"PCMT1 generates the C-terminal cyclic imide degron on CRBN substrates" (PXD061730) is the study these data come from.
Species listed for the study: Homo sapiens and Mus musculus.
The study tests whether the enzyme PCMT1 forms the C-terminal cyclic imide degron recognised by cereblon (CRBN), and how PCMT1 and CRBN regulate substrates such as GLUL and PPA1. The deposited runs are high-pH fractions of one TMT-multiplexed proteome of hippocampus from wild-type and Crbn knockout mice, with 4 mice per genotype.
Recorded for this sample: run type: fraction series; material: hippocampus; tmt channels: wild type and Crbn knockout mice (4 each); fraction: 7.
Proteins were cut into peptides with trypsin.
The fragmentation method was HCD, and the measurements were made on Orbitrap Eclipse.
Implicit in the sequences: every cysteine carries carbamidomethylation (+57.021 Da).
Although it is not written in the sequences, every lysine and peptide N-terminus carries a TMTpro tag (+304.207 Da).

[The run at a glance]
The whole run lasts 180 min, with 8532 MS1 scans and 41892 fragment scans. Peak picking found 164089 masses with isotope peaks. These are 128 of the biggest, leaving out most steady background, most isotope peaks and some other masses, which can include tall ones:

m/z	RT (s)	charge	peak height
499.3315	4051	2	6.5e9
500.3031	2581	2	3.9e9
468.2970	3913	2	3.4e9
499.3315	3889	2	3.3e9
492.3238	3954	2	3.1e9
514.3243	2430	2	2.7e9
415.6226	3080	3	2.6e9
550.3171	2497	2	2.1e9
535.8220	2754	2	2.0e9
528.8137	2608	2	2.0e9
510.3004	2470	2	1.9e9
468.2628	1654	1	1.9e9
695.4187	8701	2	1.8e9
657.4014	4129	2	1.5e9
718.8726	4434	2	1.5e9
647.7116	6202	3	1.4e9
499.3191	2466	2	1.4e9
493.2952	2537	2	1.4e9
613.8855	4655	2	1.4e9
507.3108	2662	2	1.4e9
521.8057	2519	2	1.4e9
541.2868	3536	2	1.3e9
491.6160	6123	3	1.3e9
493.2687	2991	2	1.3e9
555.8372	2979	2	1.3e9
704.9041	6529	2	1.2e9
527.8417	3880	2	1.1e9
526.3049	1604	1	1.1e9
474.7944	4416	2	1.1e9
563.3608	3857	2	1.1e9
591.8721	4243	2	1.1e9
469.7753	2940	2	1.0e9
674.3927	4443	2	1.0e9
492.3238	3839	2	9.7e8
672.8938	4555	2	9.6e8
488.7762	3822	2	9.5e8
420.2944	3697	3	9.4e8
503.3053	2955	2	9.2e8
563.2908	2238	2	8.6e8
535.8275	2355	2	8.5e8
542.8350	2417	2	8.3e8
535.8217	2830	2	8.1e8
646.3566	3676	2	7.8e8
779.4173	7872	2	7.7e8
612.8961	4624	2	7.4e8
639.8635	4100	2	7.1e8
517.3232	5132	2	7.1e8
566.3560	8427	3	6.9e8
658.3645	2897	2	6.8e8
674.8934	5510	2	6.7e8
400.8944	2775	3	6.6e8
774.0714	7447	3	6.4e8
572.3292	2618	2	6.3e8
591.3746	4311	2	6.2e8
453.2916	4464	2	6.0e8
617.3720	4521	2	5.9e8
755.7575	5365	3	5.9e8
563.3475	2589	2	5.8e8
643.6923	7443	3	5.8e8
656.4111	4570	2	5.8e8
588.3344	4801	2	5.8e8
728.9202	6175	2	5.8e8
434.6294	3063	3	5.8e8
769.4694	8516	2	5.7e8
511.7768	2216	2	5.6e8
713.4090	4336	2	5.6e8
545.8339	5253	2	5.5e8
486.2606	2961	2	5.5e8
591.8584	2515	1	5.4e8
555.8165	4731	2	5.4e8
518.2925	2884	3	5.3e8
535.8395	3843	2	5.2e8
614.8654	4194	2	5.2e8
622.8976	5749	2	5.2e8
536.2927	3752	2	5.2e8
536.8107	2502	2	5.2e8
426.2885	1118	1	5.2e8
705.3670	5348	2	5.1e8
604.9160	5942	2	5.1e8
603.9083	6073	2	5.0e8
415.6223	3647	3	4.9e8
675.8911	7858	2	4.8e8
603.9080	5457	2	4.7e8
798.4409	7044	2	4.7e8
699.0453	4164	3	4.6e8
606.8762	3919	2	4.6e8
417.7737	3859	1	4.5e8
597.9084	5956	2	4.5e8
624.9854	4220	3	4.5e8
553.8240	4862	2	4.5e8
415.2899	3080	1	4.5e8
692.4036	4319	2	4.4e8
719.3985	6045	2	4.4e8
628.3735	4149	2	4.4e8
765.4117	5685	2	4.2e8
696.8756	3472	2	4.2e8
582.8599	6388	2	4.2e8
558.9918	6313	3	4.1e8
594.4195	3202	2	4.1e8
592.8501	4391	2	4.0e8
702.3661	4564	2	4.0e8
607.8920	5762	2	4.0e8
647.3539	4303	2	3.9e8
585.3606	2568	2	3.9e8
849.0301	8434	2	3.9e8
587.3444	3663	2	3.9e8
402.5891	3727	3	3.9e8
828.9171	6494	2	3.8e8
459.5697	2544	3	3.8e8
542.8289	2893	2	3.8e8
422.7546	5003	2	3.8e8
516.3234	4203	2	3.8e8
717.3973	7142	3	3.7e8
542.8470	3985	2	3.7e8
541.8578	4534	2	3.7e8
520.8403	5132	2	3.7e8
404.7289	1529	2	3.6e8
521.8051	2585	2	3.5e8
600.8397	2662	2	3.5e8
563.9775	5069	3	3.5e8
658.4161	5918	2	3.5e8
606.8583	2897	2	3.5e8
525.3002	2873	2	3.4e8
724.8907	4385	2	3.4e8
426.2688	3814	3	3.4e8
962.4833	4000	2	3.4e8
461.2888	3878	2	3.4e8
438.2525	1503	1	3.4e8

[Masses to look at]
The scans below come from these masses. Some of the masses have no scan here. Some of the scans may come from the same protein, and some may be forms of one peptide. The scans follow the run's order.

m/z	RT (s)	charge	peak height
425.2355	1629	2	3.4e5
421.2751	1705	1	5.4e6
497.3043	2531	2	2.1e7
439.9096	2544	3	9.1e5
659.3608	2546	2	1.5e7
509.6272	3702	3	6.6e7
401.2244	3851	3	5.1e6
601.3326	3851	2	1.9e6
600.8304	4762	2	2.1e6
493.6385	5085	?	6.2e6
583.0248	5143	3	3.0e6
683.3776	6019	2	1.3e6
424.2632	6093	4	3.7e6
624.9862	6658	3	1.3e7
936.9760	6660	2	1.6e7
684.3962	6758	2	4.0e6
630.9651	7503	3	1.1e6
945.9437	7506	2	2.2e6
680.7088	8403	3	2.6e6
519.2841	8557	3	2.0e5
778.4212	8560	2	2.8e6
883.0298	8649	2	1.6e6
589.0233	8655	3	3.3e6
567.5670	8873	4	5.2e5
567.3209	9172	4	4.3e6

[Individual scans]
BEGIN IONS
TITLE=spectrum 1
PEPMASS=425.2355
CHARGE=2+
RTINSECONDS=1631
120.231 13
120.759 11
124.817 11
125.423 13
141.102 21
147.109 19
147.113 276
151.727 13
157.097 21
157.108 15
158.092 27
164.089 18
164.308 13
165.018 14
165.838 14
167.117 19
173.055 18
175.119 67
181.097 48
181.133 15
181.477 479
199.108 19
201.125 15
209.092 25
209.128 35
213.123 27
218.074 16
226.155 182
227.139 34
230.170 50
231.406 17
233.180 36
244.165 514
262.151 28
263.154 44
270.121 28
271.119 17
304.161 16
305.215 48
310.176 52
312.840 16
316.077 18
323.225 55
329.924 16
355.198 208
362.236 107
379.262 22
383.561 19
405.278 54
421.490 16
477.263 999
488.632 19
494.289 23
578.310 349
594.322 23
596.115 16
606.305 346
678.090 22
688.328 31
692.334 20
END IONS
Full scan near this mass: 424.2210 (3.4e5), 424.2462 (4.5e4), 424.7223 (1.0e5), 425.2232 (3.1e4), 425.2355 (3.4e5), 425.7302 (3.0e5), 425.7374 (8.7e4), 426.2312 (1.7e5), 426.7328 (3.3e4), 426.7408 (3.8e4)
Call: unknown

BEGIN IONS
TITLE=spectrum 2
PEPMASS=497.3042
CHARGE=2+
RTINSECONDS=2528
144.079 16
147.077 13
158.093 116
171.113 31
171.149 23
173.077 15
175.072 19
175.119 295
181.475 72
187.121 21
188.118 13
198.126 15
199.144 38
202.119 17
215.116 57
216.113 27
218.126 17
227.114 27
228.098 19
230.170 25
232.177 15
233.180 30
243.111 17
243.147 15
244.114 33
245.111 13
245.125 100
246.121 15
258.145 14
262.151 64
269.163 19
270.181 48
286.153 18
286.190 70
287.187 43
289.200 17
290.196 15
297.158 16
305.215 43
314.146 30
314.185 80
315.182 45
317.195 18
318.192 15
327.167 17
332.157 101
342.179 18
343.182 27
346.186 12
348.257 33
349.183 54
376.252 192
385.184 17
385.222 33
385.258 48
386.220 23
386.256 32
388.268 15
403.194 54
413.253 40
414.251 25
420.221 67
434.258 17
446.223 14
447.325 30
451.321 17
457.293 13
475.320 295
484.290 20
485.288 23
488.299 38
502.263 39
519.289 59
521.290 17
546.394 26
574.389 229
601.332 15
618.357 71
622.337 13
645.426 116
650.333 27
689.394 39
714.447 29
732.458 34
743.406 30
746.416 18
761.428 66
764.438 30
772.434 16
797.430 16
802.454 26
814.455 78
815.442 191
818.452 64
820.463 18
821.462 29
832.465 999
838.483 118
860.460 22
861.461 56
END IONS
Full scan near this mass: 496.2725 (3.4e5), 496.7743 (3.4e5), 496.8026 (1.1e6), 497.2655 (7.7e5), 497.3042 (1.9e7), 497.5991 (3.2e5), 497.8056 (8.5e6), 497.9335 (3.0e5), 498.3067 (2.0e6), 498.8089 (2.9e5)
Call: AVVASSR
Estimated confidence: 99%
Protein: Calcium/calmodulin-dependent protein kinase type IV (Camk4, P08414)
Ions assigned:
* 158.09 = y1-NH3
* 175.12 = y1
* 245.13 = y2-NH3
* 258.15 = VAS internal
* 262.15 = y2
* 270.18 = VVA internal
* 305.22 = cleaved tag
* 332.16 = y3-NH3
* 348.26 = a1
* 349.18 = y3
* 376.25 = b1
* 403.19 = y4-NH3
* 420.22 = y4
* 447.33 = a2
* 475.32 = b2
* 488.30 = parent-H2O++
* 502.26 = y5-NH3
* 519.29 = y5
* 546.39 = a3
* 574.39 = b3
* 601.33 = y6-NH3
* 618.36 = y6
* 645.43 = b4
* 714.45 = b5-H2O
* 732.46 = b5

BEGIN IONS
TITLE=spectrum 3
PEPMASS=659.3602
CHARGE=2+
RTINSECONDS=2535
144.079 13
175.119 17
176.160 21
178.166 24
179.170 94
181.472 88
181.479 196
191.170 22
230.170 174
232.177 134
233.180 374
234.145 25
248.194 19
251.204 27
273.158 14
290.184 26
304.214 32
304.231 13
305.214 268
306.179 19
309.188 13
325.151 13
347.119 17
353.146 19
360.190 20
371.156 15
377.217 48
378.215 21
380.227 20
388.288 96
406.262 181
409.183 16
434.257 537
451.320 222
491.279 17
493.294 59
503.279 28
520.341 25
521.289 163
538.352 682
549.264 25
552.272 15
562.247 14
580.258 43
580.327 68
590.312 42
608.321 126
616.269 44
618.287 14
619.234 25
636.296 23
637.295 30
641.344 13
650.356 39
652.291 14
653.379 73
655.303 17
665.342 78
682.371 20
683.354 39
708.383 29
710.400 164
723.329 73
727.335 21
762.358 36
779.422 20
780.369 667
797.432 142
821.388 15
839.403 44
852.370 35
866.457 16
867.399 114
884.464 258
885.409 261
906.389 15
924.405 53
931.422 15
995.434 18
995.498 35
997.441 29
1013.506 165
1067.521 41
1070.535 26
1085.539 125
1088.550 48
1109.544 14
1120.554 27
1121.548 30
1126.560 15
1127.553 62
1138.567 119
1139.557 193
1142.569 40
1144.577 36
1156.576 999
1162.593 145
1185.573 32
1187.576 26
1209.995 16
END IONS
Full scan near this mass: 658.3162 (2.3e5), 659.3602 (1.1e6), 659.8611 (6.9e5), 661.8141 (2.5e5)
Call: ESSGDSK
Estimated confidence: 99%
Protein: Echinoderm microtubule-associated protein-like 1 (Eml1, Q05BC3)
Ions assigned:
* 305.21 = cleaved tag
* 347.12 = SSGD internal
* 406.26 = a1
* 434.26 = b1
* 451.32 = y1
* 493.29 = a2
* 503.28 = b2-H2O
* 520.34 = y2-H2O
* 521.29 = b2
* 538.35 = y2
* 580.33 = a3
* 590.31 = b3-H2O
* 608.32 = b3
* 650.36 = parent-H2O++
* 653.38 = y3
* 665.34 = b4
* 710.40 = y4
* 762.36 = b5-H2O
* 779.42 = y5-H2O
* 780.37 = b5
* 797.43 = y5
* 839.40 = a6
* 866.46 = y6-H2O
* 867.40 = b6
* 884.46 = y6

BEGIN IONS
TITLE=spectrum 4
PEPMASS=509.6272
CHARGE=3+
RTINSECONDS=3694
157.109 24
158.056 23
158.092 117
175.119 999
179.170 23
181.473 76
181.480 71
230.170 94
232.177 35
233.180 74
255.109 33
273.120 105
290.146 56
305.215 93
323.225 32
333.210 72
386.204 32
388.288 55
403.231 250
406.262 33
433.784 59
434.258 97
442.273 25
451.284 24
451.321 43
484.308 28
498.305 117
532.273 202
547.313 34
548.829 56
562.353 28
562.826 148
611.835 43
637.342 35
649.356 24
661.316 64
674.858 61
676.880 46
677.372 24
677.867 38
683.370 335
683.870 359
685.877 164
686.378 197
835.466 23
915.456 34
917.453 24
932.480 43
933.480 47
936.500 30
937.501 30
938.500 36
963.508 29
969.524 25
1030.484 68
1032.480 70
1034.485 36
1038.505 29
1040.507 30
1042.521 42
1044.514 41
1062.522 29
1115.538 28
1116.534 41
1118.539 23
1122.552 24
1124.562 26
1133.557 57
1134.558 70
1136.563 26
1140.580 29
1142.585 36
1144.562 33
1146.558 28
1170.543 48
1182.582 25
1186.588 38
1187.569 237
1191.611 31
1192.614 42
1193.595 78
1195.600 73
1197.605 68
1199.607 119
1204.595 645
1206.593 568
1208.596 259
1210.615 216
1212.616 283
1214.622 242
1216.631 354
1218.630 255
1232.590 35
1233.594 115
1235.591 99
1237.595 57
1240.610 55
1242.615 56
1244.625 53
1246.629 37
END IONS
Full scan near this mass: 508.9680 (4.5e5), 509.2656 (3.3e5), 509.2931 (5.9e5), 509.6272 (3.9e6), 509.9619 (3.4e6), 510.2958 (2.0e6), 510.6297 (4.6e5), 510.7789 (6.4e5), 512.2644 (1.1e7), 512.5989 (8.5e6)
Call: EKEELDR
Estimated confidence: 75%
Alternatives: EKEEIDR (20%)
Mass alone cannot separate the I and L versions.
Protein: Hsp90 co-chaperone Cdc37 (Cdc37, Q61081) (or a close relative)
Ions assigned, taking the likeliest candidate:
* 157.11 = y1-H2O
* 158.09 = y1-NH3
* 175.12 = y1
* 273.12 = y2-NH3
* 290.15 = y2
* 305.22 = cleaved tag
* 386.20 = y3-NH3
* 403.23 = y3
* 406.26 = a1
* 433.78 = b2++
* 434.26 = b1
* 498.31 = b3++
* 532.27 = y4
* 547.31 = y6++
* 562.83 = b4++
* 661.32 = y5
* 676.88 = b6++

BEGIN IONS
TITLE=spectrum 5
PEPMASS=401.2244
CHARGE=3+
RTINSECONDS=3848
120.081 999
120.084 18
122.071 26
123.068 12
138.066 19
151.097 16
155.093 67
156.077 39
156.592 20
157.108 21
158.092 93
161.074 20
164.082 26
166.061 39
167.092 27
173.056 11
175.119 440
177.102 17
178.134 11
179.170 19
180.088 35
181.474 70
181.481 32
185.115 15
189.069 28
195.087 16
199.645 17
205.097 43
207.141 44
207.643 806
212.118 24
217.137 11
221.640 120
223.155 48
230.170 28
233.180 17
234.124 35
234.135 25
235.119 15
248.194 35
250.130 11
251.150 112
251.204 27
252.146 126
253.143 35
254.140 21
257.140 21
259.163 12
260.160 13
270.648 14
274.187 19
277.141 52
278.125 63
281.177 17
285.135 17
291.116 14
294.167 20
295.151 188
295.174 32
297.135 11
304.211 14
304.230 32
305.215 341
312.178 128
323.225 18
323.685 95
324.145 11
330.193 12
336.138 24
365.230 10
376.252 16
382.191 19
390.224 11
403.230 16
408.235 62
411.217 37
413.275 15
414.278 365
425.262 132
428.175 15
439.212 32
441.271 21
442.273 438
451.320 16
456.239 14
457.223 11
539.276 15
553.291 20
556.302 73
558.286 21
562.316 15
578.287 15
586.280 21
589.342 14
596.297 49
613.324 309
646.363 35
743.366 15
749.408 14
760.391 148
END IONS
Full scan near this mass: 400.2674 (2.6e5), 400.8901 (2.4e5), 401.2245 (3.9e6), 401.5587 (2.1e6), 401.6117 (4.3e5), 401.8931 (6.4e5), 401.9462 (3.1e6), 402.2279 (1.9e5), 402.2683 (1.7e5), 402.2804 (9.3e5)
Call: HFGMLHR
Estimated confidence: 99%
Protein: Hsp90 co-chaperone Cdc37 (Cdc37, Q61081)
Ions assigned:
* 120.08 = F immonium
* 156.59 = y2++
* 157.11 = y1-H2O
* 158.09 = y1-NH3
* 161.07 = GM-CO internal
* 175.12 = y1
* 177.10 = FG-CO internal
* 189.07 = GM internal
* 205.10 = FG internal
* 221.64 = b1++
* 223.16 = LH-CO internal
* 251.15 = LH internal
* 294.17 = y2-H2O
* 295.15 = y2-NH3
* 295.17 = b2++
* 305.22 = cleaved tag
* 312.18 = y2
* 323.69 = b3++
* 336.14 = FGM internal
* 382.19 = MLH internal
* 408.24 = y3-NH3
* 414.28 = a1
* 425.26 = y3
* 439.21 = GMLH internal
* 442.27 = b1
* 539.28 = y4-NH3
* 556.30 = y4
* 589.34 = b2
* 596.30 = y5-NH3
* 613.32 = y5
* 646.36 = b3
* 743.37 = y6-NH3
* 760.39 = y6

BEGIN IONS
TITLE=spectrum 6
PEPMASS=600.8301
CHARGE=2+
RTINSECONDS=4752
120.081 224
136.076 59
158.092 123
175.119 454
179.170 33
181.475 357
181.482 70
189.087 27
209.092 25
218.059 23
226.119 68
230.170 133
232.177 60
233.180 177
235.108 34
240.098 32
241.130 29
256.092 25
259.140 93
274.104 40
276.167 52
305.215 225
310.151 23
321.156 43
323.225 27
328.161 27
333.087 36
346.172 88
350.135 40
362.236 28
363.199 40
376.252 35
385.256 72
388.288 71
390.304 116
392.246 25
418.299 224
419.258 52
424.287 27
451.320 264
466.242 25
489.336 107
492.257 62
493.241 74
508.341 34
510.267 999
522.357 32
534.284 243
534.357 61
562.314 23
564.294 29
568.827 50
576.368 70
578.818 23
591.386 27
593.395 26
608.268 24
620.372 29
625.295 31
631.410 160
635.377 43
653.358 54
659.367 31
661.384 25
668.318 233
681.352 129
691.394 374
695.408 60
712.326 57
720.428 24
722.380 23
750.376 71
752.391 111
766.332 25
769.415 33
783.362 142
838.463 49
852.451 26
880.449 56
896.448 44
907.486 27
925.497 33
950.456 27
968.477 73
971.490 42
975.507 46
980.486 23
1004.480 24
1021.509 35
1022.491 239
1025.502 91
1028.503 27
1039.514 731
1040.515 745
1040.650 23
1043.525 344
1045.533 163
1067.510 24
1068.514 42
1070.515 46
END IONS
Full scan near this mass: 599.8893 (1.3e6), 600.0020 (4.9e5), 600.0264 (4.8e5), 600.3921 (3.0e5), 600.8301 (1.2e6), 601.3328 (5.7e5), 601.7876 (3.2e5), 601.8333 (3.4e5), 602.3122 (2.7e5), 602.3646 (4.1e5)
Call: LASDFSTR
Estimated confidence: 99%
Protein: Interferon regulatory factor 2-binding protein 2 (Irf2bp2, E9Q1P8)
Ions assigned:
* 120.08 = F immonium
* 158.09 = y1-NH3
* 175.12 = y1
* 256.09 = ASD-H2O internal
* 259.14 = y2-NH3
* 274.10 = ASD internal
* 276.17 = y2
* 305.22 = cleaved tag
* 346.17 = y3-NH3
* 350.14 = SDF internal
* 363.20 = y3
* 390.30 = a1
* 418.30 = b1
* 489.34 = b2
* 492.26 = y4-H2O
* 493.24 = y4-NH3
* 510.27 = y4
* 576.37 = b3
* 608.27 = y5-NH3
* 625.30 = y5
* 691.39 = b4
* 712.33 = y6
* 766.33 = y7-NH3
* 783.36 = y7
* 838.46 = b5
* 907.49 = b6-H2O
* 925.50 = b6

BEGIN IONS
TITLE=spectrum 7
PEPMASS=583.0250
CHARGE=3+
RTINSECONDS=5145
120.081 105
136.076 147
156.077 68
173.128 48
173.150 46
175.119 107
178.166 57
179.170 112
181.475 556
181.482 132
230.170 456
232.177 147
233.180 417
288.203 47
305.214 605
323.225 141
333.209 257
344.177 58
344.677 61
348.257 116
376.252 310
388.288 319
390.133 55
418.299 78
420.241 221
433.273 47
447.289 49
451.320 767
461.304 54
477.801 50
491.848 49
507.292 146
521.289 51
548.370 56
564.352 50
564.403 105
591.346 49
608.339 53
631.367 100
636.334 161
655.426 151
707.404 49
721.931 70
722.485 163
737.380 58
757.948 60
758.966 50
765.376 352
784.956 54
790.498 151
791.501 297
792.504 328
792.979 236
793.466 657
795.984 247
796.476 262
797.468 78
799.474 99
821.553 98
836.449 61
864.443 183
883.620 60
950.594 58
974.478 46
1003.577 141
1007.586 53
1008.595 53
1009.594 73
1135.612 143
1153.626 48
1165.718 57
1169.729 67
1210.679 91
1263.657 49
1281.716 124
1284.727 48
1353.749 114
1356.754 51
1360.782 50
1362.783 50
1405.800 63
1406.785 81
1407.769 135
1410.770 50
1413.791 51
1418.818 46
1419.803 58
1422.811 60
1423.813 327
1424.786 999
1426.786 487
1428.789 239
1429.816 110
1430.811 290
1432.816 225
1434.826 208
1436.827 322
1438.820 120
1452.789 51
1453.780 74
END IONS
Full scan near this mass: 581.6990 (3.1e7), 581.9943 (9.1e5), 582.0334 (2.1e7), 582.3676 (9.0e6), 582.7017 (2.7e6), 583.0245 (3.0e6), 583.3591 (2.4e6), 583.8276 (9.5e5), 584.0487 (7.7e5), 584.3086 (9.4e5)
Call: AMEEKVK
Estimated confidence: 85%
Protein: Protein LEKR1 (LEKR1, Q6ZMV7, Homo sapiens)
Ions assigned:
* 305.21 = cleaved tag
* 348.26 = a1
* 376.25 = b1
* 451.32 = y1
* 491.85 = y3++
* 507.29 = b2
* 608.34 = a3
* 636.33 = b3
* 737.38 = a4
* 765.38 = b4

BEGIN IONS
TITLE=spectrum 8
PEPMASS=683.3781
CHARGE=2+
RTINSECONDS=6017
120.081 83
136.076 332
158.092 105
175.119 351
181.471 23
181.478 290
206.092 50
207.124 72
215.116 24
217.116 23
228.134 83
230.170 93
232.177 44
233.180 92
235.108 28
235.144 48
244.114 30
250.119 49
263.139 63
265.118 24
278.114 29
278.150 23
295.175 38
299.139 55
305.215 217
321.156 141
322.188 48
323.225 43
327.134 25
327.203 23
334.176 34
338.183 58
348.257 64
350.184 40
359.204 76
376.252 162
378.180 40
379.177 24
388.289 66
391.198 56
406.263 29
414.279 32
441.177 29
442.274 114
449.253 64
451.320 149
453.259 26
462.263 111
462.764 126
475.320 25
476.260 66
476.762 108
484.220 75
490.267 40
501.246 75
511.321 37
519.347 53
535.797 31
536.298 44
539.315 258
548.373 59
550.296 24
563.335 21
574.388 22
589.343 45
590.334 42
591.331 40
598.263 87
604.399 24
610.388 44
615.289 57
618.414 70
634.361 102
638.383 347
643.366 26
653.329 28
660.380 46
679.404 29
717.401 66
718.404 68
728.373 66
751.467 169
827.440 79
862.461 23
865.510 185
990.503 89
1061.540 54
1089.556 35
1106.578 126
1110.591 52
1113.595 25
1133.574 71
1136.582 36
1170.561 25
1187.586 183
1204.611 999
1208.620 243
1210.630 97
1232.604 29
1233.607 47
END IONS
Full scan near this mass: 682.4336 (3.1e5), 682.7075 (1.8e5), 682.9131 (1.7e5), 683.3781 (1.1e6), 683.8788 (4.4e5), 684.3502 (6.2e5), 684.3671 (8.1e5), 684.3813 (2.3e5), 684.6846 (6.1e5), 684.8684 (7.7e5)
Call: AYVLNYYR
Estimated confidence: 99%
Protein: Voltage-gated potassium channel KCNC3 (Kcnc3, Q63959) (or a close relative)
Ions assigned:
* 136.08 = Y immonium
* 158.09 = y1-NH3
* 175.12 = y1
* 305.22 = cleaved tag
* 321.16 = y2-NH3
* 327.20 = VLN internal
* 338.18 = y2
* 348.26 = a1
* 376.25 = b1
* 391.20 = LNY internal
* 441.18 = NYY internal
* 484.22 = y3-NH3
* 490.27 = YVLN internal
* 501.25 = y3
* 511.32 = a2
* 539.32 = b2
* 598.26 = y4-NH3
* 610.39 = a3
* 615.29 = y4
* 638.38 = b3
* 728.37 = y5
* 751.47 = b4
* 827.44 = y6
* 865.51 = b5
* 990.50 = y7

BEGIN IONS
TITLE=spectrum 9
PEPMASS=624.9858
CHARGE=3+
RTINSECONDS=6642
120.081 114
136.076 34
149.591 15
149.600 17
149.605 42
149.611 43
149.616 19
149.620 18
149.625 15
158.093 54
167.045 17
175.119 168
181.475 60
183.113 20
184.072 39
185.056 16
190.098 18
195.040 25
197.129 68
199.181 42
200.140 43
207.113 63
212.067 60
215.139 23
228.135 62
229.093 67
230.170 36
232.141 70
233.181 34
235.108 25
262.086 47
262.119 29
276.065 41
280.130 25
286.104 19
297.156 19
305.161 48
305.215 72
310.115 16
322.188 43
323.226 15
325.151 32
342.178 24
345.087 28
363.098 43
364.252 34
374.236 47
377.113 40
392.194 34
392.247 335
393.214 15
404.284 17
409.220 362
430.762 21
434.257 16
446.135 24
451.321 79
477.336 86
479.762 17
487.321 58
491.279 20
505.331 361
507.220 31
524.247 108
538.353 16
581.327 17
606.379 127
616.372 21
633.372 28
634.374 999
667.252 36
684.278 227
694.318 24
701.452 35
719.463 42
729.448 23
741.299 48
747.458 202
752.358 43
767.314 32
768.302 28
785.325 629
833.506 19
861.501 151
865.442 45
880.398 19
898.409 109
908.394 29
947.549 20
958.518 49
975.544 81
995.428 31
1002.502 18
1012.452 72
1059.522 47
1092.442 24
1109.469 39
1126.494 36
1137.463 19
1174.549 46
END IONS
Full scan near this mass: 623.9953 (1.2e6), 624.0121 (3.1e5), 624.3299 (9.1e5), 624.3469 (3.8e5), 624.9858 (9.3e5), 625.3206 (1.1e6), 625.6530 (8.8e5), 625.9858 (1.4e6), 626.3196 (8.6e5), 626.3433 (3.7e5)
Call: SIEINNITCDSFR
Estimated confidence: 99%
Protein: Phytanoyl-CoA hydroxylase-interacting protein (Phyhip, Q8K0S0)
Ions assigned:
* 120.08 = F immonium
* 158.09 = y1-NH3
* 175.12 = y1
* 197.13 = IT-H2O internal
* 200.14 = IN-CO internal
* 207.11 = SF-CO internal
* 215.14 = IT internal
* 228.14 = IN internal
* 229.09 = NN internal
* 235.11 = SF internal
* 262.09 = TC internal
* 276.07 = CD internal
* 305.16 = y2-NH3
* 305.22 = cleaved tag
* 322.19 = y2
* 342.18 = INN internal
* 345.09 = CDS-H2O internal
* 363.10 = CDS internal
* 364.25 = a1
* 377.11 = TCD internal
* 392.19 = y3-NH3
* 392.25 = b1
* 409.22 = y3
* 477.34 = a2
* 487.32 = b2-H2O
* 505.33 = b2
* 507.22 = y4-NH3
* 524.25 = y4
* 606.38 = a3
* 634.37 = b3
* 667.25 = y5-NH3
* 684.28 = y5
* 719.46 = a4
* 729.45 = b4-H2O
* 747.46 = b4
* 767.31 = y6-H2O
* 768.30 = y6-NH3
* 785.33 = y6
* 833.51 = a5
* 861.50 = b5
* 880.40 = y7-H2O
* 898.41 = y7
* 947.55 = a6
* 958.52 = b6-NH3
* 975.54 = b6
* 995.43 = y8-NH3
* 1012.45 = y8
* 1109.47 = y9-NH3
* 1126.49 = y9

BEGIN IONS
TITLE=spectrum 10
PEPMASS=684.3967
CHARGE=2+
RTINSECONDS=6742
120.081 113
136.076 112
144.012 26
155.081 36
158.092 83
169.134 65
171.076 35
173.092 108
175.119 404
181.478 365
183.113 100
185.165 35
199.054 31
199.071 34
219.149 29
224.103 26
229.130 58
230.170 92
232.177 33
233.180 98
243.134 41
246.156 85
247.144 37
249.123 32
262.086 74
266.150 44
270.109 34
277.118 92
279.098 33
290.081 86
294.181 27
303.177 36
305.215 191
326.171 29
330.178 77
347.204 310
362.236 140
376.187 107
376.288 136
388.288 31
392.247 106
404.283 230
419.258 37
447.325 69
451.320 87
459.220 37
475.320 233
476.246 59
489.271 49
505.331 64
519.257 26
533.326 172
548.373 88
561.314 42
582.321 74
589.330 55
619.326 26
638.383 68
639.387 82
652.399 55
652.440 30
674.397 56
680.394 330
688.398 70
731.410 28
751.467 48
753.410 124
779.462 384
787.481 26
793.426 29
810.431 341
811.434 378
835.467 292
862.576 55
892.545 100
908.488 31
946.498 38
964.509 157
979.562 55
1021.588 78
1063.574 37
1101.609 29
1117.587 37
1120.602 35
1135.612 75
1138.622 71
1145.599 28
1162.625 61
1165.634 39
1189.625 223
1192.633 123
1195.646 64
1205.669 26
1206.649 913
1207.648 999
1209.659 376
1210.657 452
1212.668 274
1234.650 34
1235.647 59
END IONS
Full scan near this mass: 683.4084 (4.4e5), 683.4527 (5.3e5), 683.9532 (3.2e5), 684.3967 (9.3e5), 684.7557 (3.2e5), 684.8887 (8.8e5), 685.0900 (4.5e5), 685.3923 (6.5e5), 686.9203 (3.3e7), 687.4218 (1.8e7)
Call: VEFVIETAR
Estimated confidence: 99%
Protein: Interferon regulatory factor 2-binding protein 2 (Irf2bp2, E9Q1P8)
Ions assigned:
* 120.08 = F immonium
* 158.09 = y1-NH3
* 175.12 = y1
* 229.13 = y2-NH3
* 246.16 = y2
* 305.22 = cleaved tag
* 330.18 = y3-NH3
* 347.20 = y3
* 376.19 = EFV internal
* 376.29 = a1
* 404.28 = b1
* 459.22 = y4-NH3
* 476.25 = y4
* 489.27 = EFVI internal
* 505.33 = a2
* 533.33 = b2
* 589.33 = y5
* 652.40 = a3
* 680.39 = b3
* 688.40 = y6
* 751.47 = a4
* 779.46 = b4
* 835.47 = y7
* 892.55 = b5
* 946.50 = y8-H2O
* 964.51 = y8
* 1021.59 = b6

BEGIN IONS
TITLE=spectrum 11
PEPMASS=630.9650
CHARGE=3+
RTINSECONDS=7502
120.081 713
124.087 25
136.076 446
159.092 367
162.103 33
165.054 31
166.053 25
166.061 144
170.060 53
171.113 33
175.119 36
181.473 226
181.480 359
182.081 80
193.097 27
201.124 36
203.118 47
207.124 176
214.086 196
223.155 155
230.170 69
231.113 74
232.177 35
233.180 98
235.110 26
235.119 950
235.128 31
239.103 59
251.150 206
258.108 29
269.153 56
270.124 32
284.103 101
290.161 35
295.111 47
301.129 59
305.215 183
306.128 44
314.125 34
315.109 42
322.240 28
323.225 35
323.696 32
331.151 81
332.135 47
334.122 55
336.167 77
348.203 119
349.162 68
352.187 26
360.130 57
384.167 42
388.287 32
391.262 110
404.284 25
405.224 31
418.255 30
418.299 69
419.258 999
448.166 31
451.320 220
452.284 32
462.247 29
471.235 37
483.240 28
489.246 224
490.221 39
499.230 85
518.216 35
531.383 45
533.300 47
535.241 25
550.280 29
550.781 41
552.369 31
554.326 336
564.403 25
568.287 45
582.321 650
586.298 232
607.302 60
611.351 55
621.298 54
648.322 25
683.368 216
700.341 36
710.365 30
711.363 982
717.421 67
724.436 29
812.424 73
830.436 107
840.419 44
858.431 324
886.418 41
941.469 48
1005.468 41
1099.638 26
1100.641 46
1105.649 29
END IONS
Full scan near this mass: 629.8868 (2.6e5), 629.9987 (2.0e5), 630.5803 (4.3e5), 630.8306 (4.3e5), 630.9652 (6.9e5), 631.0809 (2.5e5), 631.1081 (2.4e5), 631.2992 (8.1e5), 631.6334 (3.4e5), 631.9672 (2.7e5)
Call: NYEFM(ox)WNPHLGY
Estimated confidence: 99%
Protein: Creatine kinase B-type (Ckb, Q04447)
Ions assigned:
* 120.08 = F immonium
* 136.08 = Y immonium
* 159.09 = W immonium
* 171.11 = LG internal
* 182.08 = y1
* 207.12 = PH-CO internal
* 223.16 = HL-CO internal
* 235.12 = PH internal
* 239.10 = y2
* 251.15 = HL internal
* 295.11 = FM(ox) internal
* 301.13 = WN internal
* 305.22 = cleaved tag
* 306.13 = M(ox)W-CO internal
* 334.12 = M(ox)W internal
* 348.20 = PHL internal
* 349.16 = NPH internal
* 352.19 = y3
* 391.26 = a1
* 405.22 = PHLG internal
* 419.26 = b1
* 448.17 = M(ox)WN internal
* 462.25 = NPHL internal
* 471.24 = y4-H2O
* 489.25 = y4
* 535.24 = WNPH internal
* 554.33 = a2
* 582.32 = b2
* 586.30 = y5
* 683.37 = a3
* 700.34 = y6
* 711.36 = b3
* 830.44 = a4
* 840.42 = b4-H2O
* 858.43 = b4
* 886.42 = y7
* 941.47 = b5-CH4SO
* 1005.47 = b5

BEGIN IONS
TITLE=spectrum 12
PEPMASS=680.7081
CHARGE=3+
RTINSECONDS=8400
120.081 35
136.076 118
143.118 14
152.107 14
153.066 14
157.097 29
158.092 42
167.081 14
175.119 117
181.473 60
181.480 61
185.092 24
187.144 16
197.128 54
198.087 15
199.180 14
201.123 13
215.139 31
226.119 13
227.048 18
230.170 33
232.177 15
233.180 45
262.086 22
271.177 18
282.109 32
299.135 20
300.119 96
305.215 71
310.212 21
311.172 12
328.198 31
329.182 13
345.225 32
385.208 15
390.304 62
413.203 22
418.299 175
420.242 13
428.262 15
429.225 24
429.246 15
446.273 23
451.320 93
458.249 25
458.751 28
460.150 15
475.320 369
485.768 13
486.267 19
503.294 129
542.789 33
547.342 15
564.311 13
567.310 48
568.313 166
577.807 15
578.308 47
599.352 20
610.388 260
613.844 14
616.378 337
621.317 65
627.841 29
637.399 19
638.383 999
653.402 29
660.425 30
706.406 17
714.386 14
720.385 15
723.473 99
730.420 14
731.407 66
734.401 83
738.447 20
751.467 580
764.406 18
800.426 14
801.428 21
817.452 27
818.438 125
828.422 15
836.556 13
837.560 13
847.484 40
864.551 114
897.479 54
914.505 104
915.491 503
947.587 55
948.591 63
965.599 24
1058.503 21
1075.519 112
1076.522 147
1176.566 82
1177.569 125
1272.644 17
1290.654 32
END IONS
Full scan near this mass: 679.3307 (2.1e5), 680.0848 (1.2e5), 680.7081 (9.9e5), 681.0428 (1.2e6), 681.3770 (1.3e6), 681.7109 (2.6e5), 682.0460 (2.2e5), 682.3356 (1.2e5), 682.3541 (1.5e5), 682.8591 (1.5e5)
Call: LGYILTCPSN(deam)LGTGLR
Estimated confidence: 99%
Protein: Creatine kinase B-type (Ckb, Q04447) (or a close relative)
Ions assigned:
* 136.08 = Y immonium
* 157.10 = PS-CO internal
* 158.09 = y1-NH3
* 167.08 = PS-H2O internal
* 175.12 = y1
* 185.09 = PS internal
* 187.14 = LT-CO internal
* 197.13 = LT-H2O internal
* 215.14 = LT internal
* 262.09 = TC internal
* 271.18 = y2-NH3
* 282.11 = PSN(deam)-H2O internal
* 300.12 = PSN(deam) internal
* 305.22 = cleaved tag
* 328.20 = y3-NH3
* 329.18 = LGTG internal
* 345.23 = y3
* 390.30 = a1
* 413.20 = PSN(deam)L internal
* 418.30 = b1
* 428.26 = y4-H2O
* 429.25 = y4-NH3
* 446.27 = y4
* 458.25 = y9++
* 458.75 = y9++ iso1
* 460.15 = CPSN(deam) internal
* 475.32 = b2
* 486.27 = y5-NH3
* 503.29 = y5
* 599.35 = y6-NH3
* 610.39 = a3
* 616.38 = y6
* 638.38 = b3
* 723.47 = a4
* 731.41 = y7
* 751.47 = b4
* 800.43 = y8-H2O
* 818.44 = y8
* 836.56 = a5
* 837.56 = a5 iso1
* 864.55 = b5
* 897.48 = y9-H2O
* 915.49 = y9
* 947.59 = b6-H2O
* 948.59 = b6-H2O iso1
* 965.60 = b6
* 1058.50 = y10-NH3
* 1075.52 = y10
* 1076.52 = y10 iso1
* 1176.57 = y11

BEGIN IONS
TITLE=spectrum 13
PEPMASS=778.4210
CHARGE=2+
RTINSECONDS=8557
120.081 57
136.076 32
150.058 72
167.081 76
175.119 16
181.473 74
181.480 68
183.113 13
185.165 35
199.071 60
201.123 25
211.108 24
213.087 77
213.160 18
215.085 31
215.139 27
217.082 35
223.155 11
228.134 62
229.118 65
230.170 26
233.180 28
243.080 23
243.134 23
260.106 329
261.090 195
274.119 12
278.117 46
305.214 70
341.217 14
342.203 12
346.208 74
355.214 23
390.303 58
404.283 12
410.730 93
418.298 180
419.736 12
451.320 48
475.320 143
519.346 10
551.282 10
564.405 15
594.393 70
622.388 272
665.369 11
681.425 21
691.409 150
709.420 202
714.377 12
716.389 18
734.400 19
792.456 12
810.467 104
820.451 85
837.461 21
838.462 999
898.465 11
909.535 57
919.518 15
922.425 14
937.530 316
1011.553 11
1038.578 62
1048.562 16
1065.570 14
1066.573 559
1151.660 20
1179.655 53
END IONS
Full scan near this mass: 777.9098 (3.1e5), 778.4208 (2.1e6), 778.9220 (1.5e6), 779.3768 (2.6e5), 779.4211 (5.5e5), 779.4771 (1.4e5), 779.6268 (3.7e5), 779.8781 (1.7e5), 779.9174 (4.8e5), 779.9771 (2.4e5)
Call: LGFSEVELVQM
Estimated confidence: 99%
Protein: Creatine kinase B-type (Ckb, Q04447)
Ions assigned:
* 120.08 = F immonium
* 150.06 = y1
* 185.17 = LV-CO internal
* 199.07 = SE-H2O internal
* 201.12 = EV-CO internal
* 211.11 = EV-H2O internal
* 213.16 = LV internal
* 215.14 = EL-CO internal
* 217.08 = SE internal
* 228.13 = VQ internal
* 229.12 = EV internal
* 243.13 = EL internal
* 260.11 = y2-H2O
* 261.09 = y2-NH3
* 278.12 = y2
* 305.21 = cleaved tag
* 341.22 = LVQ internal
* 342.20 = VEL internal
* 390.30 = a1
* 418.30 = b1
* 475.32 = b2
* 594.39 = a3
* 622.39 = b3
* 681.43 = a4
* 691.41 = b4-H2O
* 709.42 = b4
* 810.47 = a5
* 820.45 = b5-H2O
* 838.46 = b5
* 909.54 = a6
* 919.52 = b6-H2O
* 937.53 = b6
* 1038.58 = a7
* 1048.56 = b7-H2O
* 1066.57 = b7
* 1151.66 = a8
* 1179.66 = b8

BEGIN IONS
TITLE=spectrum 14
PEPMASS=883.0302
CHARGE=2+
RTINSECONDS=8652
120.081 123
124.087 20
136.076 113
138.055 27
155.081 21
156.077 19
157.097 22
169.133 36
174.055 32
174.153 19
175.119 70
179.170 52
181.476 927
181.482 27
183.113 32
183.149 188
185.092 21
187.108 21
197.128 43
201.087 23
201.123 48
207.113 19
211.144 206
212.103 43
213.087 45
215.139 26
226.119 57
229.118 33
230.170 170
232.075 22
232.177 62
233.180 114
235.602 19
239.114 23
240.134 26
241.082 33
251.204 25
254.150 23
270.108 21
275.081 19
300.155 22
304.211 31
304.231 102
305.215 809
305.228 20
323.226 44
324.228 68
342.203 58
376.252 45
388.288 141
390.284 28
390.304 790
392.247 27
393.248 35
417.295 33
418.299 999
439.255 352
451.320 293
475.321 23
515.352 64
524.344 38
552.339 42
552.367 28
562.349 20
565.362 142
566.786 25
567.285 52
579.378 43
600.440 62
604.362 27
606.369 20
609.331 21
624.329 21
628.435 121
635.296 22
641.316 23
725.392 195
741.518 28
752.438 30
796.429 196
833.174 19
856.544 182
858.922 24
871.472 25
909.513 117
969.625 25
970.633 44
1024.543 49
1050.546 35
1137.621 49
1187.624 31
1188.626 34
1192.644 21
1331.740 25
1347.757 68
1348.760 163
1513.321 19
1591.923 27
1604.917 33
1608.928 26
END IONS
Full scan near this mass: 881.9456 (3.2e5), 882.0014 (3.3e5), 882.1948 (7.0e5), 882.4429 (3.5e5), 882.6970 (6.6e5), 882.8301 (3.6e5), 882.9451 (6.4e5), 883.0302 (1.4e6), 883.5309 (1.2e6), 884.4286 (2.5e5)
Call: LPLLDIACNK
Estimated confidence: 99%
Protein: Phytanoyl-CoA hydroxylase-interacting protein (Phyhip, Q8K0S0)
Ions assigned:
* 300.16 = DIA internal
* 305.22 = cleaved tag
* 324.23 = PLL internal
* 342.20 = LLD internal
* 390.30 = a1
* 418.30 = b1
* 439.26 = PLLD internal
* 451.32 = y1
* 515.35 = b2
* 552.34 = PLLDI internal
* 565.36 = y2
* 600.44 = a3
* 628.44 = b3
* 725.39 = y3
* 741.52 = b4
* 796.43 = y4
* 856.54 = b5
* 909.51 = y5
* 969.63 = b6
* 1024.54 = y6
* 1137.62 = y7
* 1347.76 = y9

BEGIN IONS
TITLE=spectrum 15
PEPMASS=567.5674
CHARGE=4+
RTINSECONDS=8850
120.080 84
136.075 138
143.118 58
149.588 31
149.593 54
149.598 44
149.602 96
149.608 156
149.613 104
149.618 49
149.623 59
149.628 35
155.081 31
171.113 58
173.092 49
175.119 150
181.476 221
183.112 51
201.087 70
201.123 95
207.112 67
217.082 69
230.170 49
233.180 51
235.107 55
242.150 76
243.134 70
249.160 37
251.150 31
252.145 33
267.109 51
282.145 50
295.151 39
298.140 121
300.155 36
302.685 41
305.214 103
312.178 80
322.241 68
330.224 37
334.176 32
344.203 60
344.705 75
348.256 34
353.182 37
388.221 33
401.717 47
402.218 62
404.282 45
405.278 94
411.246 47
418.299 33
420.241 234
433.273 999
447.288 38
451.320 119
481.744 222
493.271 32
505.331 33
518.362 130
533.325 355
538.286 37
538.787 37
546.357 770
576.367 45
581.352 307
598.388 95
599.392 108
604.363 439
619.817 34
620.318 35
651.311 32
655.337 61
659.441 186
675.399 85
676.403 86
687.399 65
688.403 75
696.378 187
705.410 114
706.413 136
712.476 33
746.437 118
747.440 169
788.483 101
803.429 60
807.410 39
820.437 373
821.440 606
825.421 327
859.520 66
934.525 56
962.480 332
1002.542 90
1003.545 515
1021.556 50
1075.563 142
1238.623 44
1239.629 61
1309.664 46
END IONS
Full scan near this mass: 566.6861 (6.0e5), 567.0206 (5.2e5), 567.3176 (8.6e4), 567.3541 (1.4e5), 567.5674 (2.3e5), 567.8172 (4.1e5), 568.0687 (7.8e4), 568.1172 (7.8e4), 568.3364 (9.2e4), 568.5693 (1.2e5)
Call: QILEAVAYLHEN(deam)GIVHR
Estimated confidence: 99%
Protein: Calcium/calmodulin-dependent protein kinase type IV (Camk4, P08414)
Ions assigned:
* 136.08 = Y immonium
* 175.12 = y1
* 242.15 = AVA internal
* 282.15 = EAV-H2O internal
* 295.15 = y2-NH3
* 300.16 = EAV internal
* 305.21 = cleaved tag
* 312.18 = y2
* 334.18 = VAY internal
* 405.28 = a1
* 411.25 = y3
* 433.27 = b1
* 481.74 = y8++
* 518.36 = a2
* 538.29 = y9++
* 538.79 = y9++ iso1
* 546.36 = b2
* 581.35 = y5
* 619.82 = y10++
* 620.32 = y10++ iso1
* 655.34 = y11++
* 659.44 = b3
* 696.38 = y6
* 788.48 = b4
* 807.41 = y7-H2O
* 825.42 = y7
* 859.52 = b5
* 962.48 = y8
* 1075.56 = y9
* 1238.62 = y10
* 1239.63 = y10 iso1
* 1309.66 = y11

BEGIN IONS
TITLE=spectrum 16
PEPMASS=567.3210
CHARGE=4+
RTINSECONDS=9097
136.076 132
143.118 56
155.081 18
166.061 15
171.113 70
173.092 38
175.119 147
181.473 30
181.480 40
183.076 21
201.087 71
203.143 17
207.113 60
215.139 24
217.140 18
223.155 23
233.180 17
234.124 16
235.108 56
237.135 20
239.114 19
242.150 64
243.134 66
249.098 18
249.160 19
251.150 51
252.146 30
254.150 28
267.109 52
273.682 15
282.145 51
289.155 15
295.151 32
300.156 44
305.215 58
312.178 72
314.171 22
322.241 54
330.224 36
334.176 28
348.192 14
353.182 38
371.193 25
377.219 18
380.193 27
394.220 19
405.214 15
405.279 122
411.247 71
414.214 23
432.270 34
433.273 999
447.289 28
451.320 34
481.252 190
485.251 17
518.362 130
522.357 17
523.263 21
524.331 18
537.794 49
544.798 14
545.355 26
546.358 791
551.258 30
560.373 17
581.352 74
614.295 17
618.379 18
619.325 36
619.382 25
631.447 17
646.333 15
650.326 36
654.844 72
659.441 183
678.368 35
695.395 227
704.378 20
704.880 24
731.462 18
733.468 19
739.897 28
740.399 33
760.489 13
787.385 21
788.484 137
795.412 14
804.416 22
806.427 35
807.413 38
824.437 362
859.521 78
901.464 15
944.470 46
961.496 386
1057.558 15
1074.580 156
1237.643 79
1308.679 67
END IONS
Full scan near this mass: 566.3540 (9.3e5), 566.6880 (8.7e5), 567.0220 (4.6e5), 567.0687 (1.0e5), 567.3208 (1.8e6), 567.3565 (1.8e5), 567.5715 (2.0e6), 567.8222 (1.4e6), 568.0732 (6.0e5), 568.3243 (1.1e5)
Compared with scan 15, the neutral mass is about 0.99 Da lighter. Shared peaks include that scan's b2, b3, b4, b5, y1, y2, y3 and y5. Shifted by that mass, divided by the ion's charge: scan 15's y6 to 695.40, y7 to 824.44, y8 to 961.50, y8++ to 481.25, y9 to 1074.58.
Call: QILEAVAYLHENGIVHR
Estimated confidence: 99%
Protein: Calcium/calmodulin-dependent protein kinase type IV (Camk4, P08414)
Ions assigned:
* 136.08 = Y immonium
* 143.12 = AV-CO internal
* 171.11 = AV internal
* 173.09 = EA-CO internal
* 175.12 = y1
* 183.08 = EA-H2O internal
* 201.09 = EA internal
* 207.11 = AY-CO internal
* 215.14 = LE-CO internal
* 223.16 = LH-CO internal
* 235.11 = AY internal
* 237.14 = VH internal
* 239.11 = HE-CO internal
* 242.15 = AVA internal
* 243.13 = LE internal
* 249.10 = HE-H2O internal
* 251.15 = LH internal
* 267.11 = HE internal
* 282.15 = EAV-H2O internal
* 295.15 = y2-NH3
* 300.16 = EAV internal
* 305.22 = cleaved tag
* 312.18 = y2
* 314.17 = LEA internal
* 334.18 = VAY internal
* 348.19 = AYL internal
* 371.19 = EAVA internal
* 380.19 = LHE internal
* 394.22 = y3-NH3
* 405.21 = AVAY internal
* 405.28 = a1
* 411.25 = y3
* 414.21 = YLH internal
* 433.27 = b1
* 481.25 = y8++
* 485.25 = AYLH internal
* 518.36 = a2
* 524.33 = y4
* 537.79 = y9++
* 546.36 = b2
* 581.35 = y5
* 619.33 = y10++
* 631.45 = a3
* 646.33 = y11-NH3++
* 654.84 = y11++
* 659.44 = b3
* 678.37 = y6-NH3
* 695.40 = y6
* 704.38 = y12++
* 704.88 = y12++ iso1
* 739.90 = y13++
* 740.40 = y13++ iso1
* 760.49 = a4
* 788.48 = b4
* 795.41 = y14-H2O++
* 804.42 = y14++
* 806.43 = y7-H2O
* 807.41 = y7-NH3
* 824.44 = y7
* 859.52 = b5
* 944.47 = y8-NH3
* 961.50 = y8
* 1057.56 = y9-NH3
* 1074.58 = y9
* 1237.64 = y10
* 1308.68 = y11

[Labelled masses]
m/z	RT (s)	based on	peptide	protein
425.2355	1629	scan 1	unassigned	-
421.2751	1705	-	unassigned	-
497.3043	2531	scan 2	AVVASSR	Camk4
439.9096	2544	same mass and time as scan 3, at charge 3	ESSGDSK	Eml1
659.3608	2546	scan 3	ESSGDSK	Eml1
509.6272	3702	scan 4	EKEELDR (I or L uncertain)	Cdc37 (or a close relative)
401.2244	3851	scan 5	HFGMLHR	Cdc37
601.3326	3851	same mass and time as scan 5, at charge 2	HFGMLHR	Cdc37
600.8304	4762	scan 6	LASDFSTR	Irf2bp2
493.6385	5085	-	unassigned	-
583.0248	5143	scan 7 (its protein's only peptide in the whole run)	AMEEKVK	LEKR1 (rests on one peptide)
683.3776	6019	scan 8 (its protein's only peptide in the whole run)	AYVLNYYR	Kcnc3 (or a close relative) (rests on one peptide)
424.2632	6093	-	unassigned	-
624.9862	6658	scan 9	SIEINNITCDSFR	Phyhip
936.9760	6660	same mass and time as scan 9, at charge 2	SIEINNITCDSFR	Phyhip
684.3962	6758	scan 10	VEFVIETAR	Irf2bp2
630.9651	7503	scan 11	NYEFM(ox)WNPHLGY	Ckb
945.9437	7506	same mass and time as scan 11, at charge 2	NYEFM(ox)WNPHLGY	Ckb
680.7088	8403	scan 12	LGYILTCPSN(deam)LGTGLR	Ckb (or a close relative)
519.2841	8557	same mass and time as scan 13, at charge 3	LGFSEVELVQM	Ckb
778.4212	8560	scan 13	LGFSEVELVQM	Ckb
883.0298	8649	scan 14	LPLLDIACNK	Phyhip
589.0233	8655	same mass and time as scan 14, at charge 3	LPLLDIACNK	Phyhip
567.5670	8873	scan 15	QILEAVAYLHEN(deam)GIVHR	Camk4
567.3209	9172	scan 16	QILEAVAYLHENGIVHR	Camk4

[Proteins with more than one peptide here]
- Scans 2, 15 and 16: 2 peptides of Calcium/calmodulin-dependent protein kinase type IV (Camk4, P08414). These scans cover residues 143-159 and 328-334 of its 469 residues.
- Scans 4 and 5: 2 peptides of Hsp90 co-chaperone Cdc37 (Cdc37, Q61081). These scans cover residues 46-52 and 162-168 of its 379 residues. 1 of the peptides could also come from a close relative.
- Scans 6 and 10: 2 peptides of Interferon regulatory factor 2-binding protein 2 (Irf2bp2, E9Q1P8). These scans cover residues 49-57 and 124-131 of its 570 residues.
- Scans 9 and 14: 2 peptides of Phytanoyl-CoA hydroxylase-interacting protein (Phyhip, Q8K0S0). These scans cover residues 9-21 and 254-263 of its 330 residues.
- Scans 11, 12 and 13: 3 peptides of Creatine kinase B-type (Ckb, Q04447). These scans cover residues 268-292 and 342-352 of its 381 residues. 1 of the peptides could also come from a close relative.